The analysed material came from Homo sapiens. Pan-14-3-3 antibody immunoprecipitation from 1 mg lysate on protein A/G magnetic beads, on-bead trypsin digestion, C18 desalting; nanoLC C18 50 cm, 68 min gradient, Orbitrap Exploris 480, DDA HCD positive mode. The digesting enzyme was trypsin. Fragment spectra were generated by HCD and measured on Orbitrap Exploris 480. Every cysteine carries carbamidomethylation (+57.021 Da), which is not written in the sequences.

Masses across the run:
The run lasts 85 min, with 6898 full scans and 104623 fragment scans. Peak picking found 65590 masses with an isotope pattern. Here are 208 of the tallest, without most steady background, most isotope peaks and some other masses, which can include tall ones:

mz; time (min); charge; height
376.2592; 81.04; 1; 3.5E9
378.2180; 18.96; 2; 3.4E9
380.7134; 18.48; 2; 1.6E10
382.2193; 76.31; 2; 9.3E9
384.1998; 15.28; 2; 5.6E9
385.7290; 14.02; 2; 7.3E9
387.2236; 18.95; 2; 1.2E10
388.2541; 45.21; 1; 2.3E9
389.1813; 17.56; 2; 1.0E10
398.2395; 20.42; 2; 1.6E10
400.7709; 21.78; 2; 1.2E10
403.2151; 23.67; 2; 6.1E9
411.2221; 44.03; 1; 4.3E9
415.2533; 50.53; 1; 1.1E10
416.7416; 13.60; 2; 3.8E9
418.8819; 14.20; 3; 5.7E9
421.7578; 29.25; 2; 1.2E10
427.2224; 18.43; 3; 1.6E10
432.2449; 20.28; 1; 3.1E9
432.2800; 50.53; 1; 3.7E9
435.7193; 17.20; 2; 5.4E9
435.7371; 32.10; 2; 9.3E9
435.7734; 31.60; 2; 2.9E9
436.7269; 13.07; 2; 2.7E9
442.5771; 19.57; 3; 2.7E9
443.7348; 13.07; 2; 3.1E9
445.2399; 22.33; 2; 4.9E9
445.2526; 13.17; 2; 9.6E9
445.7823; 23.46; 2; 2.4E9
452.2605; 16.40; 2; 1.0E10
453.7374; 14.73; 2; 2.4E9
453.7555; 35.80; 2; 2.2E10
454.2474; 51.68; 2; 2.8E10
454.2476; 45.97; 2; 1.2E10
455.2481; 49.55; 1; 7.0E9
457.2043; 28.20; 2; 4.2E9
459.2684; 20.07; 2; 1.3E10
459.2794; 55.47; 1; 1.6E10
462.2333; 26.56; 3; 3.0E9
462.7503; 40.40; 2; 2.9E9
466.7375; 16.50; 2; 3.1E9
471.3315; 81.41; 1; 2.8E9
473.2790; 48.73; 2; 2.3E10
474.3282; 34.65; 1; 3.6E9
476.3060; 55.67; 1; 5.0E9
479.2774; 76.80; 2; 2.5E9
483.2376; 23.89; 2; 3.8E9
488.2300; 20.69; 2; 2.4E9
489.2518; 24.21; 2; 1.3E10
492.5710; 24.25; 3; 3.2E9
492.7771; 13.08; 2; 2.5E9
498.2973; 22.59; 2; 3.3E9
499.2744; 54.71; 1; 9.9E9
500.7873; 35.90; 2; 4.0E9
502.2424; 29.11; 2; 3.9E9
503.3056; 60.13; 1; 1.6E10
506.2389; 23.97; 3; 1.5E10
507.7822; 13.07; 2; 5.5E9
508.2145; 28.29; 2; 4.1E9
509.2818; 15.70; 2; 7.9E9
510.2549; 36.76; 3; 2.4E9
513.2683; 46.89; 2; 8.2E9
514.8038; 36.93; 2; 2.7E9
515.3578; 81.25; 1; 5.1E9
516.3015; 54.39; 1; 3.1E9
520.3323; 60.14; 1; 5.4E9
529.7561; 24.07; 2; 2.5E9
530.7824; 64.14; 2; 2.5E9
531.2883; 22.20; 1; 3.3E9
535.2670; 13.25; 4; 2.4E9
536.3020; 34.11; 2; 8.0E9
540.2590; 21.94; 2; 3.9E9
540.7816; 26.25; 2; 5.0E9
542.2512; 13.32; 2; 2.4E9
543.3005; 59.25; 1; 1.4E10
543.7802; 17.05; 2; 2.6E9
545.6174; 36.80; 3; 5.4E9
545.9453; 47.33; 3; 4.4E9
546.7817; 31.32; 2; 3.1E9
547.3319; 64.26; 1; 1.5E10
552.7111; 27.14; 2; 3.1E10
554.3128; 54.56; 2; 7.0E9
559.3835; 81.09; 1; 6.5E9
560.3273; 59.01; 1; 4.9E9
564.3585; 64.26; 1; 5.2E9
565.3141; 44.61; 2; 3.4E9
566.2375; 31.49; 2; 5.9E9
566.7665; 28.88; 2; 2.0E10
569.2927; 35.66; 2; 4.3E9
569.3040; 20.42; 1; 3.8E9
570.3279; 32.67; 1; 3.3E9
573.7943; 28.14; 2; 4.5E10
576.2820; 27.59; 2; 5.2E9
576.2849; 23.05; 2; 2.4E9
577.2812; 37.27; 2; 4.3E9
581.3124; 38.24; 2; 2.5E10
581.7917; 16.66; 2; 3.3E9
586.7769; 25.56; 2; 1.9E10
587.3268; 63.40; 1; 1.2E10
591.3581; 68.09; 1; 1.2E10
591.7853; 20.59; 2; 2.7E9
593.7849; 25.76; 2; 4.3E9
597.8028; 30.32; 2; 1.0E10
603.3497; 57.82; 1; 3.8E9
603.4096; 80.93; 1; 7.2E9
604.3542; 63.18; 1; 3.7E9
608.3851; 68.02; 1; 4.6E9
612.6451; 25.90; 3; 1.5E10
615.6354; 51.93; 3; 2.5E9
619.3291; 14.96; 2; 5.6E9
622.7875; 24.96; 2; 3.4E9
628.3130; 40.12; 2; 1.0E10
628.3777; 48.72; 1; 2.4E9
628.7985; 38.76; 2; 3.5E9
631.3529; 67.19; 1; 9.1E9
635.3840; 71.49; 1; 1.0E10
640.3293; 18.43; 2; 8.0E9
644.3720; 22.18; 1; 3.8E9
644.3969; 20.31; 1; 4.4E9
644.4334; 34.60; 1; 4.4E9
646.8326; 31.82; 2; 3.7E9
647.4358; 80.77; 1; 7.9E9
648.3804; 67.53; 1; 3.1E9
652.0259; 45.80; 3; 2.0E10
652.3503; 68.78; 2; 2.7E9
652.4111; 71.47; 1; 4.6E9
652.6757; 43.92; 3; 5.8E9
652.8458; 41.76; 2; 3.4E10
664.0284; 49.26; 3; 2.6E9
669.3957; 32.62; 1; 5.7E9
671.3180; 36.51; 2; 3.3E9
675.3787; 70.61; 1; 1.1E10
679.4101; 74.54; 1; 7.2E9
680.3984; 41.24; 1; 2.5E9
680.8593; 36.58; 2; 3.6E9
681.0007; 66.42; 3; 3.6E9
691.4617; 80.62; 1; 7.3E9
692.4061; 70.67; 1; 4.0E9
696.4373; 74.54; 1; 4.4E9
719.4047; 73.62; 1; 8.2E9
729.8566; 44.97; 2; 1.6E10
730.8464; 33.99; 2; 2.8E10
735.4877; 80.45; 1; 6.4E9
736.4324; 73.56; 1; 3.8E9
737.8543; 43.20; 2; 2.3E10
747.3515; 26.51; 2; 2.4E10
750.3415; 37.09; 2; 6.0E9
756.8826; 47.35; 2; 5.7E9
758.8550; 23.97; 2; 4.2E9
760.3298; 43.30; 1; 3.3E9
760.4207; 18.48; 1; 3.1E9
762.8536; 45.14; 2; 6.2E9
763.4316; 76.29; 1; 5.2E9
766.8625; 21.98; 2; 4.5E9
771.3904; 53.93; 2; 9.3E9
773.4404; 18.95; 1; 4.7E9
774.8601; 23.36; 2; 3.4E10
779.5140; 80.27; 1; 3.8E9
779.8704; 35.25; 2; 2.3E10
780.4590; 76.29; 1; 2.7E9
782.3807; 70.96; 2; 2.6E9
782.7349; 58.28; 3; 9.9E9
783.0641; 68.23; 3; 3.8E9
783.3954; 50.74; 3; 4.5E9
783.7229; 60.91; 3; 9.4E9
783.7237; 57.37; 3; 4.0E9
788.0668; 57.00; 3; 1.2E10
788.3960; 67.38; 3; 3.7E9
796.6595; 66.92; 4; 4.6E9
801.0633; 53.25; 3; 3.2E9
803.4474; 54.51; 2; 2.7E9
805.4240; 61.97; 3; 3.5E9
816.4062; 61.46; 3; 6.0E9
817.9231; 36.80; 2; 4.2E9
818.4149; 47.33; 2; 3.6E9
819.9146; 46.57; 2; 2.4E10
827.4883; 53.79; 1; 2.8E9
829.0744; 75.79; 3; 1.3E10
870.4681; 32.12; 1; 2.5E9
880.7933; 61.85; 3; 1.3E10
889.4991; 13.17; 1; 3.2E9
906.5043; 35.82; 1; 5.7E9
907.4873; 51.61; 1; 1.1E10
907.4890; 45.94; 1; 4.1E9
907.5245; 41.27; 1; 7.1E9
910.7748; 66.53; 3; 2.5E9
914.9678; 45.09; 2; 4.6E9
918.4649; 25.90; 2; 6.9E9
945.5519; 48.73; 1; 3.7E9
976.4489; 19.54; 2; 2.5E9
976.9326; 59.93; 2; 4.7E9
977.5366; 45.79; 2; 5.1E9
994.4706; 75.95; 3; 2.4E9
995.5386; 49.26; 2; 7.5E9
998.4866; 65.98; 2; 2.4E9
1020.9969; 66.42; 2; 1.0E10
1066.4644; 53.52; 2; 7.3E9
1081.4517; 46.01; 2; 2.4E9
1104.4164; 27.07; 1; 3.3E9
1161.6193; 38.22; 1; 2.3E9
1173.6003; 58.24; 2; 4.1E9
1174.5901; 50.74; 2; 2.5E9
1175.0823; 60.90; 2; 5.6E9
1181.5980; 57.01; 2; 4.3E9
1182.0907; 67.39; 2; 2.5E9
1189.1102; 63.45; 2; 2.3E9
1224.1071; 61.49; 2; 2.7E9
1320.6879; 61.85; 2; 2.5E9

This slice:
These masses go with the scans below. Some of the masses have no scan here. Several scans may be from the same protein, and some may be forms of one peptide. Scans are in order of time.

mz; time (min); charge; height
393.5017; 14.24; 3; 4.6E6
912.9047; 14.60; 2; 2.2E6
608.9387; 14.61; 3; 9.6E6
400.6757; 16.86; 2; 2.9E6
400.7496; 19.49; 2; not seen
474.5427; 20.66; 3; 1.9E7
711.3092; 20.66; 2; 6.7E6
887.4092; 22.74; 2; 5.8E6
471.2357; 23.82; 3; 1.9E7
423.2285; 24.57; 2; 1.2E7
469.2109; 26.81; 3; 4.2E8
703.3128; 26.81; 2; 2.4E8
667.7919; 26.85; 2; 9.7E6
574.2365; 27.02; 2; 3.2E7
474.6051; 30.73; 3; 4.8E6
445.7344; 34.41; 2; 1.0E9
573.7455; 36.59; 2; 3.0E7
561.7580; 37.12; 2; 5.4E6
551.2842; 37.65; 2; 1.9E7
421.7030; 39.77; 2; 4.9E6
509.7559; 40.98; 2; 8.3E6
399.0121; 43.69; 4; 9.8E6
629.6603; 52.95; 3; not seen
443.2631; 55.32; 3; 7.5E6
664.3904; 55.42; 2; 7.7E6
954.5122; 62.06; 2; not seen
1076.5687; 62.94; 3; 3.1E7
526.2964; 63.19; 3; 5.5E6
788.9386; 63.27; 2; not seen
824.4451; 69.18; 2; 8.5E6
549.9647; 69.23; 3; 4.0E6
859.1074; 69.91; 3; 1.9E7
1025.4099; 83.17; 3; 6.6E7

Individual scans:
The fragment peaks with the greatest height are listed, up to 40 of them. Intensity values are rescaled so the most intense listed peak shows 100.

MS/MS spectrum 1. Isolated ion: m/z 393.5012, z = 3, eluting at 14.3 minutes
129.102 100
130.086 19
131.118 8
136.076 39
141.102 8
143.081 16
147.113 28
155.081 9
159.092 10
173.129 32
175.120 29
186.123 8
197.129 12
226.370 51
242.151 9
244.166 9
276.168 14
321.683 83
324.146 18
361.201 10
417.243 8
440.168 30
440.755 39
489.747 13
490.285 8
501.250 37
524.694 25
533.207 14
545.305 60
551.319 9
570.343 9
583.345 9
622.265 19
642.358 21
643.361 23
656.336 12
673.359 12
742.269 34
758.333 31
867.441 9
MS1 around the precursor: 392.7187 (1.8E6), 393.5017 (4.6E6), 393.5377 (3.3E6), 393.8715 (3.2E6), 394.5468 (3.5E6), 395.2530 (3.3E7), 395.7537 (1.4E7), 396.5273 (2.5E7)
Leading candidate: IWHCGSCMK (99%)
Peak annotations:
129.102 100 y1-H2O
130.086 19 y1-NH3
131.118 8 ?
136.076 39 ?
141.102 8 ?
143.081 16 ?
147.113 28 y1
155.081 9 ?
159.092 10 imm W
173.129 32 ?
175.120 29 ?
186.123 8 ?
197.129 12 ?
226.370 51 ?
242.151 9 ?
244.166 9 ?
276.168 14 ?
321.683 83 ?
324.146 18 ?
361.201 10 ?
417.243 8 ?
440.168 30 y7²⁺
440.755 39 ?
489.747 13 ?
490.285 8 ?
501.250 37 ?
524.694 25 y8-NH3²⁺
533.207 14 y8²⁺
545.305 60 ?
551.319 9 ?
570.343 9 ?
583.345 9 ?
622.265 19 ?
642.358 21 ?
643.361 23 ?
656.336 12 ?
673.359 12 ?
742.269 34 y6
758.333 31 ?
867.441 9 ?

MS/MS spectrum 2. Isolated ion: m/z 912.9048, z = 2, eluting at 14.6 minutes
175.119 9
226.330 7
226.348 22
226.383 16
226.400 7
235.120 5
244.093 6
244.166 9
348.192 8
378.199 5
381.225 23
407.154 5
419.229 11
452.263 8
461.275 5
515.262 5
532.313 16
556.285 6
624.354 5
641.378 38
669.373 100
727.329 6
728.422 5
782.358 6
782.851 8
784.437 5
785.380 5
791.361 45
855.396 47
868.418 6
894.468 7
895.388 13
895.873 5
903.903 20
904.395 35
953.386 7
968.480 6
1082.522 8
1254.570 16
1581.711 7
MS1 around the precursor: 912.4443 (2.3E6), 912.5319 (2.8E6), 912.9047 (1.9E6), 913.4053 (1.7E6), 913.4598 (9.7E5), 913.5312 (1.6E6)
Leading candidate: QDPTEGDNLPENHSGSK (90%)
Peak annotations:
175.119 9 ?
226.330 7 ?
226.348 22 ?
226.383 16 ?
226.400 7 ?
235.120 5 ?
244.093 6 b2
244.166 9 ?
348.192 8 ?
378.199 5 y4
381.225 23 ?
407.154 5 ?
419.229 11 ?
452.263 8 ?
461.275 5 ?
515.262 5 y5
532.313 16 ?
556.285 6 ?
624.354 5 ?
641.378 38 ?
669.373 100 ?
727.329 6 ?
728.422 5 ?
782.358 6 y15-H2O²⁺
782.851 8 y15-NH3²⁺
784.437 5 ?
785.380 5 ?
791.361 45 y15²⁺
855.396 47 y8
868.418 6 ?
894.468 7 ?
895.388 13 ?
895.873 5 ?
903.903 20 parent-H2O²⁺
904.395 35 parent-NH3²⁺
953.386 7 b9-NH3
968.480 6 y9
1082.522 8 y10
1254.570 16 y12
1581.711 7 y15

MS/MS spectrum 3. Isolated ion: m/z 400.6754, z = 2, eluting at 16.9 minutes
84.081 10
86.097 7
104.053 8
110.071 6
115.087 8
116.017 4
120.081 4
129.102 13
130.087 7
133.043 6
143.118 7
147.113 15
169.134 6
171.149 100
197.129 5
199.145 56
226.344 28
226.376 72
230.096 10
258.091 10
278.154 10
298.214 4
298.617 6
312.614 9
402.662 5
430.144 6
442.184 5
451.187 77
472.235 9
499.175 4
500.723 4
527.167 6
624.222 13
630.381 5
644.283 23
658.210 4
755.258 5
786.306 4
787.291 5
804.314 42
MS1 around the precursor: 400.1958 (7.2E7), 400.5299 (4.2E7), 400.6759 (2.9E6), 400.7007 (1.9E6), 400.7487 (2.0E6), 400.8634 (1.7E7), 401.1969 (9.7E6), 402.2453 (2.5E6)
Leading candidate: CGAFMSK (60%); else something else (40%)
Peak annotations:
84.081 10 imm K-NH3
86.097 7 ?
104.053 8 imm M
110.071 6 ?
115.087 8 ?
116.017 4 ?
120.081 4 imm F
129.102 13 y1-H2O
130.087 7 y1-NH3
133.043 6 a1
143.118 7 ?
147.113 15 y1
169.134 6 ?
171.149 100 ?
197.129 5 ?
199.145 56 ?
226.344 28 ?
226.376 72 ?
230.096 10 ?
258.091 10 ?
278.154 10 ?
298.214 4 ?
298.617 6 ?
312.614 9 ?
402.662 5 ?
430.144 6 ?
442.184 5 ?
451.187 77 ?
472.235 9 ?
499.175 4 ?
500.723 4 ?
527.167 6 ?
624.222 13 ?
630.381 5 ?
644.283 23 ?
658.210 4 ?
755.258 5 ?
786.306 4 ?
787.291 5 ?
804.314 42 ?

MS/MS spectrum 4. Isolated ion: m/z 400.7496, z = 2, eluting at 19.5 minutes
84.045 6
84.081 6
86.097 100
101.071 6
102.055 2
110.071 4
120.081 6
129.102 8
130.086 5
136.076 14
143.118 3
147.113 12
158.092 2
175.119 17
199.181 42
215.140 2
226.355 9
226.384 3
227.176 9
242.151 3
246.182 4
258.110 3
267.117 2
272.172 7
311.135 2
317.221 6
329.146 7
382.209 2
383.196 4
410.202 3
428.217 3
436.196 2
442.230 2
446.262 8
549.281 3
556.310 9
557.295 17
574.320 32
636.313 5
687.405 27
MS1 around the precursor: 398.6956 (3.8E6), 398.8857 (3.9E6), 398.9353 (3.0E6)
Leading candidate: LLQEAVK (98%)
Peak annotations:
84.045 6 imm E-H2O
84.081 6 imm K-NH3
86.097 100 imm L/I
101.071 6 imm Q
102.055 2 imm E
110.071 4 ?
120.081 6 ?
129.102 8 y1-H2O
130.086 5 y1-NH3
136.076 14 ?
143.118 3 ?
147.113 12 y1
158.092 2 ?
175.119 17 ?
199.181 42 a2
215.140 2 ?
226.355 9 ?
226.384 3 ?
227.176 9 b2
242.151 3 LQ internal
246.182 4 y2
258.110 3 QE internal
267.117 2 ?
272.172 7 ?
311.135 2 QEA-H2O internal
317.221 6 y3
329.146 7 QEA internal
382.209 2 ?
383.196 4 ?
410.202 3 ?
428.217 3 QEAV internal
436.196 2 ?
442.230 2 LQEA internal
446.262 8 y4
549.281 3 ?
556.310 9 y5-H2O
557.295 17 y5-NH3
574.320 32 y5
636.313 5 ?
687.405 27 y6

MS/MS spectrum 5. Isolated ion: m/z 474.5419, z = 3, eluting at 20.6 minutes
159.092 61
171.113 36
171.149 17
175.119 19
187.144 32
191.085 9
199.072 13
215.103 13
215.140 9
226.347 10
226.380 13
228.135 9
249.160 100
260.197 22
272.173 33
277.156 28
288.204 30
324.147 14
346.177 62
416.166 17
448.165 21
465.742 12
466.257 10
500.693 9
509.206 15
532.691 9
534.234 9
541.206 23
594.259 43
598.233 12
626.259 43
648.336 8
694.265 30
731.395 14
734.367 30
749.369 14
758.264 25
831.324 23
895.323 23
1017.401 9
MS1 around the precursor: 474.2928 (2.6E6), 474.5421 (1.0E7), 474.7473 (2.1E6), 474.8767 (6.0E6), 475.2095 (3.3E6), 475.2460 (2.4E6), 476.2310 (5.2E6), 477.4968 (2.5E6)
Leading candidate: AVGIWHCGSCM[+15.9949]K (99%)
Peak annotations:
159.092 61 imm W
171.113 36 b2
171.149 17 ?
175.119 19 ?
187.144 32 ?
191.085 9 ?
199.072 13 ?
215.103 13 ?
215.140 9 ?
226.347 10 ?
226.380 13 ?
228.135 9 b3
249.160 100 ?
260.197 22 ?
272.173 33 ?
277.156 28 ?
288.204 30 ?
324.147 14 ?
346.177 62 ?
416.166 17 y7-CH4SO²⁺
448.165 21 y7²⁺
465.742 12 ?
466.257 10 ?
500.693 9 ?
509.206 15 ?
532.691 9 y8-NH3²⁺
534.234 9 y5-CH4SO
541.206 23 y4
594.259 43 y10-CH4SO²⁺
598.233 12 y5
626.259 43 y10²⁺
648.336 8 ?
694.265 30 y6-CH4SO
731.395 14 ?
734.367 30 ?
749.369 14 ?
758.264 25 y6
831.324 23 y7-CH4SO
895.323 23 y7
1017.401 9 y8-CH4SO

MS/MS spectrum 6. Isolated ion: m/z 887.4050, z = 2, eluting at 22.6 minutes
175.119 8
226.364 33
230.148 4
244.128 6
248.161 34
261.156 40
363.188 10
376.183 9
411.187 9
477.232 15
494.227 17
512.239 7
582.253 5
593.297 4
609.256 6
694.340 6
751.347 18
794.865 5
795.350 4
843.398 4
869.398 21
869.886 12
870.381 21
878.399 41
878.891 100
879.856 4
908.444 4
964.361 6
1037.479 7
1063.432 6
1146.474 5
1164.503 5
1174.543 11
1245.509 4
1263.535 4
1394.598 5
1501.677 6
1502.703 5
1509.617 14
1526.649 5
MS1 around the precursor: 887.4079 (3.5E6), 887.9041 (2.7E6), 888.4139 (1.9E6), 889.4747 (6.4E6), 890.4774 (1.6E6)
Leading candidate: QGSPTEHEDVTVMDTK (99%)
Peak annotations:
175.119 8 ?
226.364 33 ?
230.148 4 y2-H2O
244.128 6 ?
248.161 34 y2
261.156 40 ?
363.188 10 y3
376.183 9 ?
411.187 9 ?
477.232 15 ?
494.227 17 y4
512.239 7 ?
582.253 5 b6-H2O
593.297 4 y5
609.256 6 ?
694.340 6 y6
751.347 18 y13²⁺
794.865 5 y14²⁺
795.350 4 ?
843.398 4 ?
869.398 21 ?
869.886 12 ?
870.381 21 ?
878.399 41 parent-H2O²⁺
878.891 100 parent-NH3²⁺
879.856 4 ?
908.444 4 y8
964.361 6 b9-NH3
1037.479 7 y9
1063.432 6 b10-NH3
1146.474 5 ?
1164.503 5 b11-NH3
1174.543 11 y10
1245.509 4 ?
1263.535 4 b12-NH3
1394.598 5 b13-NH3
1501.677 6 y13
1502.703 5 ?
1509.617 14 b14-NH3
1526.649 5 b14

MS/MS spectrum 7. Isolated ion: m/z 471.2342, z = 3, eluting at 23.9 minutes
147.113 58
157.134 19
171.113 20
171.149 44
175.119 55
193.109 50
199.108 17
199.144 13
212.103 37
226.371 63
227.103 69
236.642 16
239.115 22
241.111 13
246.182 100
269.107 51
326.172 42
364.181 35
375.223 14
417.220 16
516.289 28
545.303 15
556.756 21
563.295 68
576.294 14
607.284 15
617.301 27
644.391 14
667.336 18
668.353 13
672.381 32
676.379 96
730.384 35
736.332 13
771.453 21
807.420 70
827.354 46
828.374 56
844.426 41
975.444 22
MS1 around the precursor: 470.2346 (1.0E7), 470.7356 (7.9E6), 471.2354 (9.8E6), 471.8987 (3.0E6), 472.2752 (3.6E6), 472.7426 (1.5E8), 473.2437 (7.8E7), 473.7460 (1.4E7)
Leading candidate: VVTHDDCIPEVK (99%)
Peak annotations:
147.113 58 y1
157.134 19 ?
171.113 20 ?
171.149 44 a2
175.119 55 ?
193.109 50 ?
199.108 17 ?
199.144 13 b2
212.103 37 ?
226.371 63 ?
227.103 69 ?
236.642 16 y4²⁺
239.115 22 ?
241.111 13 ?
246.182 100 y2
269.107 51 ?
326.172 42 PEV internal
364.181 35 ?
375.223 14 y3
417.220 16 ?
516.289 28 ?
545.303 15 ?
556.756 21 y9²⁺
563.295 68 ?
576.294 14 ?
607.284 15 y10²⁺
617.301 27 ?
644.391 14 ?
667.336 18 ?
668.353 13 ?
672.381 32 ?
676.379 96 ?
730.384 35 ?
736.332 13 ?
771.453 21 ?
807.420 70 ?
827.354 46 ?
828.374 56 ?
844.426 41 ?
975.444 22 y8

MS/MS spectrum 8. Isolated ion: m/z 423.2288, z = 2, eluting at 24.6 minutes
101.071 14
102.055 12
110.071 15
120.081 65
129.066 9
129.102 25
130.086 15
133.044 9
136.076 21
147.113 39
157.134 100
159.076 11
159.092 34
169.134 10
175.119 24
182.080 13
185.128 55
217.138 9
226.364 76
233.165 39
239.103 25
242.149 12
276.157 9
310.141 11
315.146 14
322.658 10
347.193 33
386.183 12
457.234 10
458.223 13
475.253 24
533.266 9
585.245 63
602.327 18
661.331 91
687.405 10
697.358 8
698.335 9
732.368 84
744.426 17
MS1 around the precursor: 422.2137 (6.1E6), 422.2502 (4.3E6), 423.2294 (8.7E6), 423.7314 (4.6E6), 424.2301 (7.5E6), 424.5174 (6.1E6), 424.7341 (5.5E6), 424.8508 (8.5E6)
Leading candidate: LAWQAEK (99%)
Peak annotations:
101.071 14 imm Q
102.055 12 imm E
110.071 15 ?
120.081 65 ?
129.066 9 ?
129.102 25 y1-H2O
130.086 15 y1-NH3
133.044 9 ?
136.076 21 ?
147.113 39 y1
157.134 100 a2
159.076 11 ?
159.092 34 imm W
169.134 10 ?
175.119 24 ?
182.080 13 ?
185.128 55 b2
217.138 9 ?
226.364 76 ?
233.165 39 ?
239.103 25 ?
242.149 12 ?
276.157 9 y2
310.141 11 ?
315.146 14 WQ internal
322.658 10 y5-NH3²⁺
347.193 33 y3
386.183 12 AWQ internal
457.234 10 ?
458.223 13 y4-NH3
475.253 24 y4
533.266 9 ?
585.245 63 ?
602.327 18 ?
661.331 91 y5
687.405 10 ?
697.358 8 ?
698.335 9 ?
732.368 84 y6
744.426 17 ?

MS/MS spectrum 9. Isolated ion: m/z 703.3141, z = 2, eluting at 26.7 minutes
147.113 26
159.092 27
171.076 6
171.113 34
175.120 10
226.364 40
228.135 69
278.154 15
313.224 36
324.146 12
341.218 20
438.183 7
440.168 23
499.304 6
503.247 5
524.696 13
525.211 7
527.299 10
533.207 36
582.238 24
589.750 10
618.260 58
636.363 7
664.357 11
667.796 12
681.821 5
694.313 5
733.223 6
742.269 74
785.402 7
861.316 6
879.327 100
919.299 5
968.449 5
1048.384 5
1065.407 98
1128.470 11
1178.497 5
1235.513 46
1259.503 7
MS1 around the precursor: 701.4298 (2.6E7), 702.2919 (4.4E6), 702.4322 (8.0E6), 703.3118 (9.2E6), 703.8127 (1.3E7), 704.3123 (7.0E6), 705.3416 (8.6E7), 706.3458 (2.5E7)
Relative to scan 5, this peptide measures about 15.99 Da lighter. Shared peaks include scan 5's b2 and b3. Shifted by that mass, divided by the ion's charge: that scan's y4 to 525.21, y5 to 582.24, y6 to 742.27, y7 to 879.33, y7²⁺ to 440.17.
Leading candidate: AVGIWHCGSCMK (99%)
Peak annotations:
147.113 26 y1
159.092 27 imm W
171.076 6 ?
171.113 34 b2
175.120 10 ?
226.364 40 ?
228.135 69 b3
278.154 15 y2
313.224 36 a4
324.146 12 WH internal
341.218 20 b4
438.183 7 y3
440.168 23 y7²⁺
499.304 6 a5
503.247 5 ?
524.696 13 y8-NH3²⁺
525.211 7 y4
527.299 10 b5
533.207 36 y8²⁺
582.238 24 y5
589.750 10 y9²⁺
618.260 58 y10²⁺
636.363 7 a6
664.357 11 b6
667.796 12 y11²⁺
681.821 5 ?
694.313 5 parent-H2O²⁺
733.223 6 ?
742.269 74 y6
785.402 7 ?
861.316 6 y7-H2O
879.327 100 y7
919.299 5 ?
968.449 5 b9
1048.384 5 y8-NH3
1065.407 98 y8
1128.470 11 b10
1178.497 5 y9
1235.513 46 y10
1259.503 7 b11

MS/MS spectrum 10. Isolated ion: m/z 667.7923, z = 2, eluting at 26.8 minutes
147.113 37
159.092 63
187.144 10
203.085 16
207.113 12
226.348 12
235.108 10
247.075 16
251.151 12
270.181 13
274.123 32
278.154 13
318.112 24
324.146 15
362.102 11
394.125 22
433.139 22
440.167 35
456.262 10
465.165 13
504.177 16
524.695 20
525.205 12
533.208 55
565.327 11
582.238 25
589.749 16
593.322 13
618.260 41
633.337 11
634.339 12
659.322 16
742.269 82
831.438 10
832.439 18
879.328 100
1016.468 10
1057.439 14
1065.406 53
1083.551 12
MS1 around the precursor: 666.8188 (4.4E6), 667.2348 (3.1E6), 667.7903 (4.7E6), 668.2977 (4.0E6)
Against scan 9, this peptide measures about 71.04 Da lighter. Shared peaks include that scan's y5, y6, y7, y7²⁺, y8, y8²⁺, y9²⁺ and y10²⁺. Moved by the same mass: scan 9's b4 to 270.18 (b3 here), b5 to 456.26 (b4 here), b6 to 593.32 (b5 here), b10 to 1057.44 (b9 here).
Leading candidate: VGIWHCGSCMK (99%)
Peak annotations:
147.113 37 y1
159.092 63 imm W
187.144 10 ?
203.085 16 ?
207.113 12 ?
226.348 12 ?
235.108 10 ?
247.075 16 ?
251.151 12 ?
270.181 13 b3
274.123 32 ?
278.154 13 y2
318.112 24 ?
324.146 15 WH internal
362.102 11 ?
394.125 22 ?
433.139 22 ?
440.167 35 y7²⁺
456.262 10 b4
465.165 13 ?
504.177 16 ?
524.695 20 y8-NH3²⁺
525.205 12 ?
533.208 55 y8²⁺
565.327 11 a5
582.238 25 y5
589.749 16 y9²⁺
593.322 13 b5
618.260 41 y10²⁺
633.337 11 ?
634.339 12 ?
659.322 16 ?
742.269 82 y6
831.438 10 ?
832.439 18 ?
879.328 100 y7
1016.468 10 ?
1057.439 14 b9
1065.406 53 y8
1083.551 12 ?

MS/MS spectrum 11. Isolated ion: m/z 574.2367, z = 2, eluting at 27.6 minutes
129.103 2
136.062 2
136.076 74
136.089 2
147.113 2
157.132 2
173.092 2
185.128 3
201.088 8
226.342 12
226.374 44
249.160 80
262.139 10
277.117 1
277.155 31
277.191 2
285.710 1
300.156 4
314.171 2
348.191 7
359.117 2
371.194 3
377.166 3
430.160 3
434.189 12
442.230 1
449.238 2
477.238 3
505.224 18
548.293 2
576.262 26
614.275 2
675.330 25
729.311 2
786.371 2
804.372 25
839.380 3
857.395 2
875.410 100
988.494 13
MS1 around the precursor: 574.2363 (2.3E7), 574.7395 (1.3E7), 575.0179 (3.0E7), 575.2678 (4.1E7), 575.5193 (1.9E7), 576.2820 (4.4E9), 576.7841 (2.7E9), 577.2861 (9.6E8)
Leading candidate: unassigned

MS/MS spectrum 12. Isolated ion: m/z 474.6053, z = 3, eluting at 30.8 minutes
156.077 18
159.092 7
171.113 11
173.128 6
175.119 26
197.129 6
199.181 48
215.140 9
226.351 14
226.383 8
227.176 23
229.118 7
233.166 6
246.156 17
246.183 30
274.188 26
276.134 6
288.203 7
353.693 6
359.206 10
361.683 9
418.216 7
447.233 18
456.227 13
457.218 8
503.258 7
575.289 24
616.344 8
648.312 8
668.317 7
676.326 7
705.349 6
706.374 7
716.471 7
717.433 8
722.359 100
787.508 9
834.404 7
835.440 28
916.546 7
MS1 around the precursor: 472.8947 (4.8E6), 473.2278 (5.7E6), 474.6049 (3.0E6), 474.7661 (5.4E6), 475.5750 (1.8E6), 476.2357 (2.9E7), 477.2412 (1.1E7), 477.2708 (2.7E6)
Leading candidate: VAATYEAGALSLKK (90%)
Peak annotations:
156.077 18 ?
159.092 7 ?
171.113 11 b2
173.128 6 ?
175.119 26 ?
197.129 6 ?
199.181 48 ?
215.140 9 ?
226.351 14 ?
226.383 8 ?
227.176 23 ?
229.118 7 ?
233.166 6 ?
246.156 17 ?
246.183 30 ?
274.188 26 ?
276.134 6 ?
288.203 7 ?
353.693 6 ?
359.206 10 ?
361.683 9 ?
418.216 7 ?
447.233 18 ?
456.227 13 ?
457.218 8 ?
503.258 7 ?
575.289 24 ?
616.344 8 ?
648.312 8 ?
668.317 7 ?
676.326 7 ?
705.349 6 ?
706.374 7 ?
716.471 7 y7
717.433 8 ?
722.359 100 ?
787.508 9 y8
834.404 7 b9
835.440 28 ?
916.546 7 y9

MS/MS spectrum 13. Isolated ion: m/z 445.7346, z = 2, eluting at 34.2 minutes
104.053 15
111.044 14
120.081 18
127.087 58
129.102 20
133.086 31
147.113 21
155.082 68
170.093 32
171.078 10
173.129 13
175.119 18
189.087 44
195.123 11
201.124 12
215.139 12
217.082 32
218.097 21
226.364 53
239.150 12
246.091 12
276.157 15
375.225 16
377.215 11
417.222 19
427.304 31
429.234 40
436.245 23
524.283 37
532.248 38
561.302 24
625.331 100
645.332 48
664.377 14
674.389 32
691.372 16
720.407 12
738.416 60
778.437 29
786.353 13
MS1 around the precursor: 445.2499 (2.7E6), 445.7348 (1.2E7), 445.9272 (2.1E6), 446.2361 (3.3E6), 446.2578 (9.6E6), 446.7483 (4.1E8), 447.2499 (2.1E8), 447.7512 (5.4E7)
Leading candidate: SELWVEK (99%)
Peak annotations:
104.053 15 ?
111.044 14 ?
120.081 18 ?
127.087 58 ?
129.102 20 y1-H2O
133.086 31 ?
147.113 21 y1
155.082 68 ?
170.093 32 ?
171.078 10 ?
173.129 13 ?
175.119 18 ?
189.087 44 a2
195.123 11 ?
201.124 12 ?
215.139 12 ?
217.082 32 b2
218.097 21 ?
226.364 53 ?
239.150 12 ?
246.091 12 ?
276.157 15 y2
375.225 16 y3
377.215 11 ?
417.222 19 ?
427.304 31 ?
429.234 40 ?
436.245 23 ?
524.283 37 ?
532.248 38 ?
561.302 24 y4
625.331 100 ?
645.332 48 ?
664.377 14 ?
674.389 32 y5
691.372 16 ?
720.407 12 ?
738.416 60 ?
778.437 29 ?
786.353 13 ?

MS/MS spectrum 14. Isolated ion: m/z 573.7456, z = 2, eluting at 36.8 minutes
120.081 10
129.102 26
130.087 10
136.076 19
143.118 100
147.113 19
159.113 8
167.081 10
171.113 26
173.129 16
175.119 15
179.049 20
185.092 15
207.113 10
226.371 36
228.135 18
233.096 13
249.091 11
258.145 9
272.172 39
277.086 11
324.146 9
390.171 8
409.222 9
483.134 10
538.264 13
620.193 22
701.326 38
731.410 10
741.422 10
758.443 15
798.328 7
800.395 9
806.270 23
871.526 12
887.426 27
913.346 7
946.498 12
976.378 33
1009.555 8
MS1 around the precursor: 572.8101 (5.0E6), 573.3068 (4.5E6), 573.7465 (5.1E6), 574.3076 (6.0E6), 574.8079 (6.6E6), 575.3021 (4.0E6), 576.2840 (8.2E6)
Against scan 9, the neutral mass is about 259.14 Da lighter. Recurring here: that scan's b2 and b3. Shifted by that mass: that scan's y3 to 179.05 (y1 here), y6 to 483.13 (y4 here), y7 to 620.19 (y5 here), y8 to 806.27 (y6 here), y10 to 976.38 (y8 here).
Leading candidate: AVGIWHCGSC (99%)
Peak annotations:
120.081 10 ?
129.102 26 ?
130.087 10 ?
136.076 19 ?
143.118 100 a2
147.113 19 ?
159.113 8 ?
167.081 10 ?
171.113 26 b2
173.129 16 ?
175.119 15 ?
179.049 20 y1
185.092 15 ?
207.113 10 ?
226.371 36 ?
228.135 18 b3
233.096 13 ?
249.091 11 ?
258.145 9 ?
272.172 39 ?
277.086 11 ?
324.146 9 ?
390.171 8 ?
409.222 9 ?
483.134 10 y4
538.264 13 ?
620.193 22 y5
701.326 38 ?
731.410 10 ?
741.422 10 ?
758.443 15 ?
798.328 7 ?
800.395 9 ?
806.270 23 y6
871.526 12 ?
887.426 27 ?
913.346 7 ?
946.498 12 ?
976.378 33 y8
1009.555 8 ?

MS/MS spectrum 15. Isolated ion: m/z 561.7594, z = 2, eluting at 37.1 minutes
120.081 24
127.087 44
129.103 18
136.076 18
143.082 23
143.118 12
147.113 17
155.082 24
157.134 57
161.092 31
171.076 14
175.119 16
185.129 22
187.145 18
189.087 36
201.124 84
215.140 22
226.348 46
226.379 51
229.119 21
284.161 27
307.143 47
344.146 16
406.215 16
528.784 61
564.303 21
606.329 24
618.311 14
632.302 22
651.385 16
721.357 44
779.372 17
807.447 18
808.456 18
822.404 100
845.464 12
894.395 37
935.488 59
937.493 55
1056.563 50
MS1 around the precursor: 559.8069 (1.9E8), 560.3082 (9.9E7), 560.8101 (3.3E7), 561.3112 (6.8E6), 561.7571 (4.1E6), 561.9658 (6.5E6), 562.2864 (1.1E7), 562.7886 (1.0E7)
Leading candidate: DLDFANDANK (90%)
Peak annotations:
120.081 24 imm F
127.087 44 ?
129.103 18 y1-H2O
136.076 18 ?
143.082 23 ?
143.118 12 ?
147.113 17 y1
155.082 24 ?
157.134 57 ?
161.092 31 ?
171.076 14 ?
175.119 16 ?
185.129 22 ?
187.145 18 ?
189.087 36 ?
201.124 84 a2
215.140 22 ?
226.348 46 ?
226.379 51 ?
229.119 21 b2
284.161 27 ?
307.143 47 ?
344.146 16 b3
406.215 16 ?
528.784 61 ?
564.303 21 ?
606.329 24 ?
618.311 14 ?
632.302 22 y6
651.385 16 ?
721.357 44 ?
779.372 17 y7
807.447 18 ?
808.456 18 ?
822.404 100 ?
845.464 12 ?
894.395 37 y8
935.488 59 ?
937.493 55 ?
1056.563 50 ?
Probable co-eluting peptide: STLTDSLVCK (2+), giving 189.09 b2, 307.14 y2, 406.22 y3, 606.33 y5, 721.36 y6, 822.40 y7, 935.49 y8

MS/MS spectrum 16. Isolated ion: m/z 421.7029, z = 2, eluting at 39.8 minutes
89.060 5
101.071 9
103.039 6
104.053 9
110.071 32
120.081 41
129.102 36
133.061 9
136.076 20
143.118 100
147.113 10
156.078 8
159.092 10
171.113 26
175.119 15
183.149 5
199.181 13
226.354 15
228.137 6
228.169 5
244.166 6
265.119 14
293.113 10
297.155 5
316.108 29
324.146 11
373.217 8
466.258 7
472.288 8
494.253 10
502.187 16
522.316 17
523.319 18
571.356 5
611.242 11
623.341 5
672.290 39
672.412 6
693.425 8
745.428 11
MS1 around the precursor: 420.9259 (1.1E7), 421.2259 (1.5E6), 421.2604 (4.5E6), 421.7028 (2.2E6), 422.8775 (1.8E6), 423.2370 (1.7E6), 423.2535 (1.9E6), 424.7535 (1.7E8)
Relative to scan 14, the neutral mass is about 304.09 Da lighter. The peaks in common include that scan's b2 and b3. Shifted by that mass: scan 14's y5 to 316.11 (y2 here), y6 to 502.19 (y3 here), y8 to 672.29 (y5 here).
Leading candidate: AVGIWHC (80%); else something else (20%)
Peak annotations:
89.060 5 ?
101.071 9 ?
103.039 6 ?
104.053 9 ?
110.071 32 imm H
120.081 41 ?
129.102 36 ?
133.061 9 ?
136.076 20 ?
143.118 100 a2
147.113 10 ?
156.078 8 ?
159.092 10 imm W
171.113 26 b2
175.119 15 ?
183.149 5 ?
199.181 13 ?
226.354 15 ?
228.137 6 b3
228.169 5 ?
244.166 6 ?
265.119 14 ?
293.113 10 ?
297.155 5 ?
316.108 29 y2
324.146 11 WH internal
373.217 8 ?
466.258 7 ?
472.288 8 ?
494.253 10 GIWH internal
502.187 16 y3
522.316 17 ?
523.319 18 ?
571.356 5 ?
611.242 11 ?
623.341 5 ?
672.290 39 y5
672.412 6 ?
693.425 8 ?
745.428 11 ?

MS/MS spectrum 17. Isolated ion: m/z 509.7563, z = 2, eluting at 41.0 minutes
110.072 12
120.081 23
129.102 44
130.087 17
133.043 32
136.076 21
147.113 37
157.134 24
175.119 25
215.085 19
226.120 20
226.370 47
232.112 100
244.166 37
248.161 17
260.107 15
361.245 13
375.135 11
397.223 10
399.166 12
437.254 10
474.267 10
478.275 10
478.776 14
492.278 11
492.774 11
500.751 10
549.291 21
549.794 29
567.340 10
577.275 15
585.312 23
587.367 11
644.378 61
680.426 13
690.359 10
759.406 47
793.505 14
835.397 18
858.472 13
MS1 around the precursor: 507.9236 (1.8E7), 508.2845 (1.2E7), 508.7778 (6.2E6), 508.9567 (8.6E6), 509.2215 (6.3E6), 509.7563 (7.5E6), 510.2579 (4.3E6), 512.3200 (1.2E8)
Leading candidate: CVDPWLTK (99%)
Peak annotations:
110.072 12 ?
120.081 23 ?
129.102 44 y1-H2O
130.087 17 y1-NH3
133.043 32 a1
136.076 21 ?
147.113 37 y1
157.134 24 ?
175.119 25 ?
215.085 19 ?
226.120 20 ?
226.370 47 ?
232.112 100 a2
244.166 37 ?
248.161 17 y2
260.107 15 b2
361.245 13 y3
375.135 11 b3
397.223 10 PWL internal
399.166 12 DPW internal
437.254 10 ?
474.267 10 ?
478.275 10 ?
478.776 14 ?
492.278 11 ?
492.774 11 ?
500.751 10 parent-H2O²⁺
549.291 21 ?
549.794 29 ?
567.340 10 ?
577.275 15 ?
585.312 23 ?
587.367 11 ?
644.378 61 y5
680.426 13 ?
690.359 10 ?
759.406 47 y6
793.505 14 ?
835.397 18 ?
858.472 13 y7

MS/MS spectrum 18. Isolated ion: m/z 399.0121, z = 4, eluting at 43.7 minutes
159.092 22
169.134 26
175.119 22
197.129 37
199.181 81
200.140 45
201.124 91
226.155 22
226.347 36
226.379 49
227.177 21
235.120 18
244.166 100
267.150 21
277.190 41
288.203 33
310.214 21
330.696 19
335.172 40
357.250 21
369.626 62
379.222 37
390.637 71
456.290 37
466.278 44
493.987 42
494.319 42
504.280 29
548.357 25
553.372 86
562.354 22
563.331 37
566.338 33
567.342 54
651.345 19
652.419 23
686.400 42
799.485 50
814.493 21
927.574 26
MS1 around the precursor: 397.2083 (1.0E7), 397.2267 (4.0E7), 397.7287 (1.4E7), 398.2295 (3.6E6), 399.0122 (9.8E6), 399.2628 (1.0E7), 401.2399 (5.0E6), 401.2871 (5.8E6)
Leading candidate: ILIRPTAFKPVLPK (75%); else something else (25%)
Peak annotations:
159.092 22 ?
169.134 26 ?
175.119 22 ?
197.129 37 ?
199.181 81 a2
200.140 45 ?
201.124 91 ?
226.155 22 y2-H2O
226.347 36 ?
226.379 49 ?
227.177 21 b2
235.120 18 ?
244.166 100 y2
267.150 21 ?
277.190 41 y5²⁺
288.203 33 b5-H2O²⁺
310.214 21 PVL internal
330.696 19 ?
335.172 40 ?
357.250 21 y3
369.626 62 ?
379.222 37 ?
390.637 71 ?
456.290 37 y12³⁺
466.278 44 ?
493.987 42 y13³⁺
494.319 42 y13³⁺ 13C
504.280 29 ?
548.357 25 ?
553.372 86 y5
562.354 22 ?
563.331 37 ?
566.338 33 ?
567.342 54 ?
651.345 19 ?
652.419 23 ?
686.400 42 ?
799.485 50 ?
814.493 21 ?
927.574 26 ?

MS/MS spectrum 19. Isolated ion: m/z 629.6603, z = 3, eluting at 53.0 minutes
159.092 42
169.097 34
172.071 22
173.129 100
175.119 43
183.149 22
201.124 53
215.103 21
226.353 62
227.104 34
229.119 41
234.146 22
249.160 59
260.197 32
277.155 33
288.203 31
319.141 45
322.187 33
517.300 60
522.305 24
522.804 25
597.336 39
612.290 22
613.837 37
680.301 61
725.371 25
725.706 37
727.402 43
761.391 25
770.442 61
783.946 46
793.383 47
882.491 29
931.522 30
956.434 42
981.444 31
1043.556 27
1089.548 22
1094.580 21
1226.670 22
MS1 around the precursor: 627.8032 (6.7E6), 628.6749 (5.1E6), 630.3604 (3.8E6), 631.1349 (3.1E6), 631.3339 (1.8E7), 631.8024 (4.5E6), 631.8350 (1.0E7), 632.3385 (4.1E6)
Leading candidate: KAVPVTSFTYINEDFR (90%)
Peak annotations:
159.092 42 ?
169.097 34 ?
172.071 22 ?
173.129 100 ?
175.119 43 y1
183.149 22 ?
201.124 53 ?
215.103 21 ?
226.353 62 ?
227.104 34 ?
229.119 41 ?
234.146 22 ?
249.160 59 ?
260.197 32 ?
277.155 33 ?
288.203 31 ?
319.141 45 ?
322.187 33 y2
517.300 60 ?
522.305 24 ?
522.804 25 ?
597.336 39 ?
612.290 22 ?
613.837 37 ?
680.301 61 y5
725.371 25 ?
725.706 37 ?
727.402 43 ?
761.391 25 ?
770.442 61 ?
783.946 46 ?
793.383 47 y6
882.491 29 ?
931.522 30 b9
956.434 42 ?
981.444 31 ?
1043.556 27 ?
1089.548 22 ?
1094.580 21 b10
1226.670 22 ?

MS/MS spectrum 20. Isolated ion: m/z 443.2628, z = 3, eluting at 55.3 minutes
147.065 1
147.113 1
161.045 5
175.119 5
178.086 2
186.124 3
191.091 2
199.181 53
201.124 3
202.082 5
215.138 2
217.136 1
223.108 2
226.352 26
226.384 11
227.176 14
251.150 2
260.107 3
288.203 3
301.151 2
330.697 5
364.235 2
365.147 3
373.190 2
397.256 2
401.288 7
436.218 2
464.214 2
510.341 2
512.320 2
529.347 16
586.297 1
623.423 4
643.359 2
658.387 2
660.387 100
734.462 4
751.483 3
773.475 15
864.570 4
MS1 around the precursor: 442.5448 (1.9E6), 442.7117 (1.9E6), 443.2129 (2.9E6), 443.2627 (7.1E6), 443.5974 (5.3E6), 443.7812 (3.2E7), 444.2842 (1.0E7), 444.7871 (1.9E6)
Leading candidate: YSNVIQLLHIK (90%)
Peak annotations:
147.065 1 ?
147.113 1 y1
161.045 5 ?
175.119 5 ?
178.086 2 ?
186.124 3 ?
191.091 2 ?
199.181 53 ?
201.124 3 ?
202.082 5 ?
215.138 2 ?
217.136 1 ?
223.108 2 a2
226.352 26 ?
226.384 11 ?
227.176 14 ?
251.150 2 ?
260.107 3 ?
288.203 3 ?
301.151 2 ?
330.697 5 ?
364.235 2 ?
365.147 3 b3
373.190 2 ?
397.256 2 y3
401.288 7 ?
436.218 2 a4
464.214 2 b4
510.341 2 y4
512.320 2 ?
529.347 16 ?
586.297 1 ?
623.423 4 y5
643.359 2 ?
658.387 2 ?
660.387 100 ?
734.462 4 y6-NH3
751.483 3 y6
773.475 15 ?
864.570 4 y7

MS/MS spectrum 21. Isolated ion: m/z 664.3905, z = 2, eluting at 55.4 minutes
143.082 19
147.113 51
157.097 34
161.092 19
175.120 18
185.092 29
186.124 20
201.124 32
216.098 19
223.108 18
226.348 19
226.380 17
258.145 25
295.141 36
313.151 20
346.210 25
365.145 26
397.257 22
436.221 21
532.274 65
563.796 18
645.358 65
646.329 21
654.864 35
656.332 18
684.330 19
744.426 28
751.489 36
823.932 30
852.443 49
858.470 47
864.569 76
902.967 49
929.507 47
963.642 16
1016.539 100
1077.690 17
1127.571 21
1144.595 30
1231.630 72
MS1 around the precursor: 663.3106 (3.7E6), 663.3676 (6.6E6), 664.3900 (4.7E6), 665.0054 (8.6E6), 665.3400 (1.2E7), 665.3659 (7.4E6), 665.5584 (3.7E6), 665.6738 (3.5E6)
Same neutral mass as scan 20, in a different charge state and at about the same time. The peaks in common include scan 20's b3, y1, y3, y6 and y7.
Leading candidate: YSNVIQLLHIK (99%)
Peak annotations:
143.082 19 ?
147.113 51 y1
157.097 34 ?
161.092 19 ?
175.120 18 ?
185.092 29 ?
186.124 20 ?
201.124 32 ?
216.098 19 ?
223.108 18 a2
226.348 19 ?
226.380 17 ?
258.145 25 ?
295.141 36 ?
313.151 20 ?
346.210 25 ?
365.145 26 b3
397.257 22 y3
436.221 21 ?
532.274 65 ?
563.796 18 ?
645.358 65 ?
646.329 21 ?
654.864 35 ?
656.332 18 ?
684.330 19 ?
744.426 28 ?
751.489 36 y6
823.932 30 ?
852.443 49 ?
858.470 47 ?
864.569 76 y7
902.967 49 ?
929.507 47 ?
963.642 16 y8
1016.539 100 ?
1077.690 17 y9
1127.571 21 ?
1144.595 30 ?
1231.630 72 ?

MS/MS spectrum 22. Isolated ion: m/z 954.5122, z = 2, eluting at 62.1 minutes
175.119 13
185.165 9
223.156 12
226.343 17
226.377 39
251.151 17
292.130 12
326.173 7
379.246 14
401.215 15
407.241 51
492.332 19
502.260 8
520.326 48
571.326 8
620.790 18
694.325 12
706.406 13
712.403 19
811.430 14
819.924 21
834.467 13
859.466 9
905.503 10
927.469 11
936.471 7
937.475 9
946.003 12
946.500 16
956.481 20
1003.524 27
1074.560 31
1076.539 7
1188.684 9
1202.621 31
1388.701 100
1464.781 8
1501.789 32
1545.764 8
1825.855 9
Leading candidate: GLVHIWQAGSFPITPER (99%)
Peak annotations:
175.119 13 y1
185.165 9 ?
223.156 12 HI-CO internal
226.343 17 ?
226.377 39 ?
251.151 17 HI internal
292.130 12 GSF internal
326.173 7 ?
379.246 14 a4
401.215 15 y3
407.241 51 b4
492.332 19 a5
502.260 8 y4
520.326 48 b5
571.326 8 ?
620.790 18 ?
694.325 12 ?
706.406 13 b6
712.403 19 y6
811.430 14 ?
819.924 21 y14²⁺
834.467 13 b7
859.466 9 y7
905.503 10 b8
927.469 11 ?
936.471 7 ?
937.475 9 ?
946.003 12 parent-NH3²⁺
946.500 16 y8
956.481 20 ?
1003.524 27 y9
1074.560 31 y10
1076.539 7 ?
1188.684 9 ?
1202.621 31 y11
1388.701 100 y12
1464.781 8 ?
1501.789 32 y13
1545.764 8 ?
1825.855 9 ?

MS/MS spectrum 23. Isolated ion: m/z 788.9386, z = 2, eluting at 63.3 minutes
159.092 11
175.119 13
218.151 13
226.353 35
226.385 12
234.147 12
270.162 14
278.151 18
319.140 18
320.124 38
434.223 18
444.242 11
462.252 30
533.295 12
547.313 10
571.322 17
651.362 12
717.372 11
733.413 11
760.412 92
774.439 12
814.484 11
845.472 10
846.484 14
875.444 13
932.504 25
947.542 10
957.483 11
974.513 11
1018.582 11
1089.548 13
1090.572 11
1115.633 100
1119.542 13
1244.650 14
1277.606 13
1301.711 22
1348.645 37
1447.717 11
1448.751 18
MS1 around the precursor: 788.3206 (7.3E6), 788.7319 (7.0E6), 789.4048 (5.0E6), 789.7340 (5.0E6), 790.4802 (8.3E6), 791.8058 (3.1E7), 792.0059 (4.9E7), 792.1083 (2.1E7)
Leading candidate: KFWPATLSILGESK (99%)
Peak annotations:
159.092 11 imm W
175.119 13 ?
218.151 13 ?
226.353 35 ?
226.385 12 ?
234.147 12 y2
270.162 14 ?
278.151 18 ?
319.140 18 ?
320.124 38 ?
434.223 18 ?
444.242 11 b3-H2O
462.252 30 b3
533.295 12 y5
547.313 10 ?
571.322 17 ?
651.362 12 y12²⁺
717.372 11 ?
733.413 11 y7
760.412 92 ?
774.439 12 ?
814.484 11 ?
845.472 10 ?
846.484 14 y8
875.444 13 ?
932.504 25 ?
947.542 10 y9
957.483 11 ?
974.513 11 ?
1018.582 11 y10
1089.548 13 ?
1090.572 11 ?
1115.633 100 y11
1119.542 13 ?
1244.650 14 ?
1277.606 13 ?
1301.711 22 y12
1348.645 37 ?
1447.717 11 ?
1448.751 18 ?

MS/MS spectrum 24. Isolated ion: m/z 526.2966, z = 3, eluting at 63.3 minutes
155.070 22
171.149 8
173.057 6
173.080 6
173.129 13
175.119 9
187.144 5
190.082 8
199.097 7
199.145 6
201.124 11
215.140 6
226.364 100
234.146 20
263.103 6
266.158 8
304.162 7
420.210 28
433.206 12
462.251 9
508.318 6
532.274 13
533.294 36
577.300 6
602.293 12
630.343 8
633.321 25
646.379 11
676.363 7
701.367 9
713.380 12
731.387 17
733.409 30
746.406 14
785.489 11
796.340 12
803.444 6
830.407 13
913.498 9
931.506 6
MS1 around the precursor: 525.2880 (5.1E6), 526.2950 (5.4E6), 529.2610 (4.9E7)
The same neutral mass as scan 23, at another charge and at about the same time. The peaks in common include that scan's b3, y2, y5 and y7.
Leading candidate: KFWPATLSILGESK (99%)
Peak annotations:
155.070 22 ?
171.149 8 ?
173.057 6 ?
173.080 6 ?
173.129 13 ?
175.119 9 ?
187.144 5 ?
190.082 8 ?
199.097 7 ?
199.145 6 ?
201.124 11 ?
215.140 6 ?
226.364 100 ?
234.146 20 y2
263.103 6 ?
266.158 8 ?
304.162 7 ?
420.210 28 y4
433.206 12 ?
462.251 9 b3
508.318 6 ?
532.274 13 ?
533.294 36 y5
577.300 6 ?
602.293 12 ?
630.343 8 b5
633.321 25 ?
646.379 11 y6
676.363 7 ?
701.367 9 ?
713.380 12 b6-H2O
731.387 17 b6
733.409 30 y7
746.406 14 ?
785.489 11 ?
796.340 12 ?
803.444 6 ?
830.407 13 ?
913.498 9 b8-H2O
931.506 6 b8
Probable co-eluting peptide: KVAGMDVELTVEER (3+), giving 175.12 y1, 304.16 y2, 433.21 y3, 532.27 y4, 633.32 y5, 701.37 b7, 746.41 y6, 830.41 b8

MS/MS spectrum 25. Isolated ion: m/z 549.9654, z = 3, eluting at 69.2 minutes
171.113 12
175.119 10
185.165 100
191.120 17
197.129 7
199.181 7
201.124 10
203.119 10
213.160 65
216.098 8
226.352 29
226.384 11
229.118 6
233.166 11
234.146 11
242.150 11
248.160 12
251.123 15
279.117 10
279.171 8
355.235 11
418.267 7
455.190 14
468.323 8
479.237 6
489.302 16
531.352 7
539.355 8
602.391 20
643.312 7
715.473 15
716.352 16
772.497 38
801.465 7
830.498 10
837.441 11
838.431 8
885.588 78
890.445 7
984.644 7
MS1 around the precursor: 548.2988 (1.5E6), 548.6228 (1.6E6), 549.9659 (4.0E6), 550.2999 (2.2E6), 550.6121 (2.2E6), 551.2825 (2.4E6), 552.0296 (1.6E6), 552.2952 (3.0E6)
Leading candidate: FMLSPGNADILIQTK (99%)
Peak annotations:
171.113 12 ?
175.119 10 ?
185.165 100 ?
191.120 17 ?
197.129 7 ?
199.181 7 ?
201.124 10 ?
203.119 10 ?
213.160 65 ?
216.098 8 ?
226.352 29 ?
226.384 11 ?
229.118 6 ?
233.166 11 ?
234.146 11 ?
242.150 11 ?
248.160 12 y2
251.123 15 a2
279.117 10 b2
279.171 8 ?
355.235 11 ?
418.267 7 ?
455.190 14 ?
468.323 8 ?
479.237 6 b4
489.302 16 y4
531.352 7 ?
539.355 8 ?
602.391 20 y5
643.312 7 ?
715.473 15 y6
716.352 16 ?
772.497 38 ?
801.465 7 ?
830.498 10 y7
837.441 11 ?
838.431 8 ?
885.588 78 ?
890.445 7 ?
984.644 7 ?

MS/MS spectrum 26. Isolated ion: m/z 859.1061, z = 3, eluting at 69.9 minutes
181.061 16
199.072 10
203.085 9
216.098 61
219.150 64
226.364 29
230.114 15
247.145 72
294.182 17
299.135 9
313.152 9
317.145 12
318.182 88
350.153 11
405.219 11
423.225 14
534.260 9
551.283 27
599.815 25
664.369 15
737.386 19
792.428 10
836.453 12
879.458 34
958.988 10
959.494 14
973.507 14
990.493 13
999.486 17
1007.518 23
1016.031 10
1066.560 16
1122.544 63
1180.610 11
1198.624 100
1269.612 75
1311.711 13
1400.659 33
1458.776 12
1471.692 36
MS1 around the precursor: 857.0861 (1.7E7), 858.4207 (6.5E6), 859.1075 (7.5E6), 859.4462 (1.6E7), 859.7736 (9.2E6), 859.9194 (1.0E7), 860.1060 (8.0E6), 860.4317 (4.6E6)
Leading candidate: SQTQTLESLEFIPQHVGAFSVEK (90%)
Peak annotations:
181.061 16 ?
199.072 10 b2-NH3
203.085 9 ?
216.098 61 b2
219.150 64 ?
226.364 29 ?
230.114 15 ?
247.145 72 ?
294.182 17 ?
299.135 9 b3-H2O
313.152 9 ?
317.145 12 b3
318.182 88 ?
350.153 11 ?
405.219 11 ?
423.225 14 ?
534.260 9 ?
551.283 27 y10²⁺
599.815 25 y11²⁺
664.369 15 ?
737.386 19 y7
792.428 10 ?
836.453 12 y8
879.458 34 ?
958.988 10 y17²⁺
959.494 14 y17²⁺ 13C
973.507 14 y9
990.493 13 ?
999.486 17 ?
1007.518 23 ?
1016.031 10 ?
1066.560 16 ?
1122.544 63 ?
1180.610 11 y21²⁺
1198.624 100 y11
1269.612 75 ?
1311.711 13 y12
1400.659 33 ?
1458.776 12 y13
1471.692 36 ?

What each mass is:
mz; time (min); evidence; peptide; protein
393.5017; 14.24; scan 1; IWHCGSCMK; RPL37A
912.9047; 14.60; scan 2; QDPTEGDNLPENHSGSK; ALS2
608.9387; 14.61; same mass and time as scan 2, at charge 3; QDPTEGDNLPENHSGSK; ALS2
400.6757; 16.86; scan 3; CGAFMSK (uncertain); ITPR2, if the peptide is right
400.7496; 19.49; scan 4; LLQEAVK; ALS2
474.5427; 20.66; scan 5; AVGIWHCGSCM[+15.9949]K; RPL37A
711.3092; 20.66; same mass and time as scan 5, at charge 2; AVGIWHCGSCM[+15.9949]K; RPL37A
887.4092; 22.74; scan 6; QGSPTEHEDVTVMDTK; ITPR2
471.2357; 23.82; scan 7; VVTHDDCIPEVK; ITPR2
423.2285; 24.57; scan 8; LAWQAEK; LZTS2
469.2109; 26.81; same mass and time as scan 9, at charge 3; AVGIWHCGSCMK; RPL37A
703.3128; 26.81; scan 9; AVGIWHCGSCMK; RPL37A
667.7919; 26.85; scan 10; VGIWHCGSCMK; RPL37A
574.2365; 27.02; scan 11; unknown; -
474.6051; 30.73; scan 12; VAATYEAGALSLKK; ALS2
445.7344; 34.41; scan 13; SELWVEK; ITPR2
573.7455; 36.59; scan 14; AVGIWHCGSC; RPL37A
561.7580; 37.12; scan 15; DLDFANDANK; ITPR2
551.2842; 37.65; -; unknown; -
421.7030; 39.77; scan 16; AVGIWHC (uncertain); RPL37A, if the peptide is right
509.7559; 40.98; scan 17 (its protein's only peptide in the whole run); CVDPWLTK; RNF13 (rests on one peptide)
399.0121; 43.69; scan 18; ILIRPTAFKPVLPK (uncertain); LZTS2, if the peptide is right
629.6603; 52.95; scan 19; KAVPVTSFTYINEDFR; LZTS2
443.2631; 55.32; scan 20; YSNVIQLLHIK; ITPR2
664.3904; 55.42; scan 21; YSNVIQLLHIK; ITPR2
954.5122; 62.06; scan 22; GLVHIWQAGSFPITPER; ALS2
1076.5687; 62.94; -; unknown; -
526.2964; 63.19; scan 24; KFWPATLSILGESK; ALS2
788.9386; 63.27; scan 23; KFWPATLSILGESK; ALS2
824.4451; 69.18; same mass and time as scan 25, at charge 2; FMLSPGNADILIQTK; ITPR2
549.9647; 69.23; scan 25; FMLSPGNADILIQTK; ITPR2
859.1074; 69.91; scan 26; SQTQTLESLEFIPQHVGAFSVEK; ALS2
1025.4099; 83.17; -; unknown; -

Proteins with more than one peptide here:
- Scans 1, 5, 9, 10 and 14: 4 peptides of Large ribosomal subunit protein eL43 (RPL37A, P61513). These scans cover residues 51-62 of its 92 residues. Scan 16 may belong here too.
- Scans 2, 4, 12, 22, 23, 24 and 26: 6 peptides of Alsin (ALS2, Q96Q42). These scans cover residues 18-34, 407-420, 641-657, 1342-1364, 1407-1413 and 1528-1541 of its 1657 residues.
- Scans 6, 7, 13, 15, 20, 21 and 25: 6 peptides of Inositol 1,4,5-trisphosphate-gated calcium channel ITPR2 (ITPR2, Q14571). These scans cover residues 117-127, 441-450, 655-669, 955-970, 1126-1132 and 1409-1420 of its 2701 residues. Scan 3 may belong here too.
- Scans 8 and 19: 2 peptides of Leucine zipper putative tumor suppressor 2 (LZTS2, Q9BRK4). These scans cover residues 81-96 and 601-607 of its 669 residues. Scan 18 may belong here too.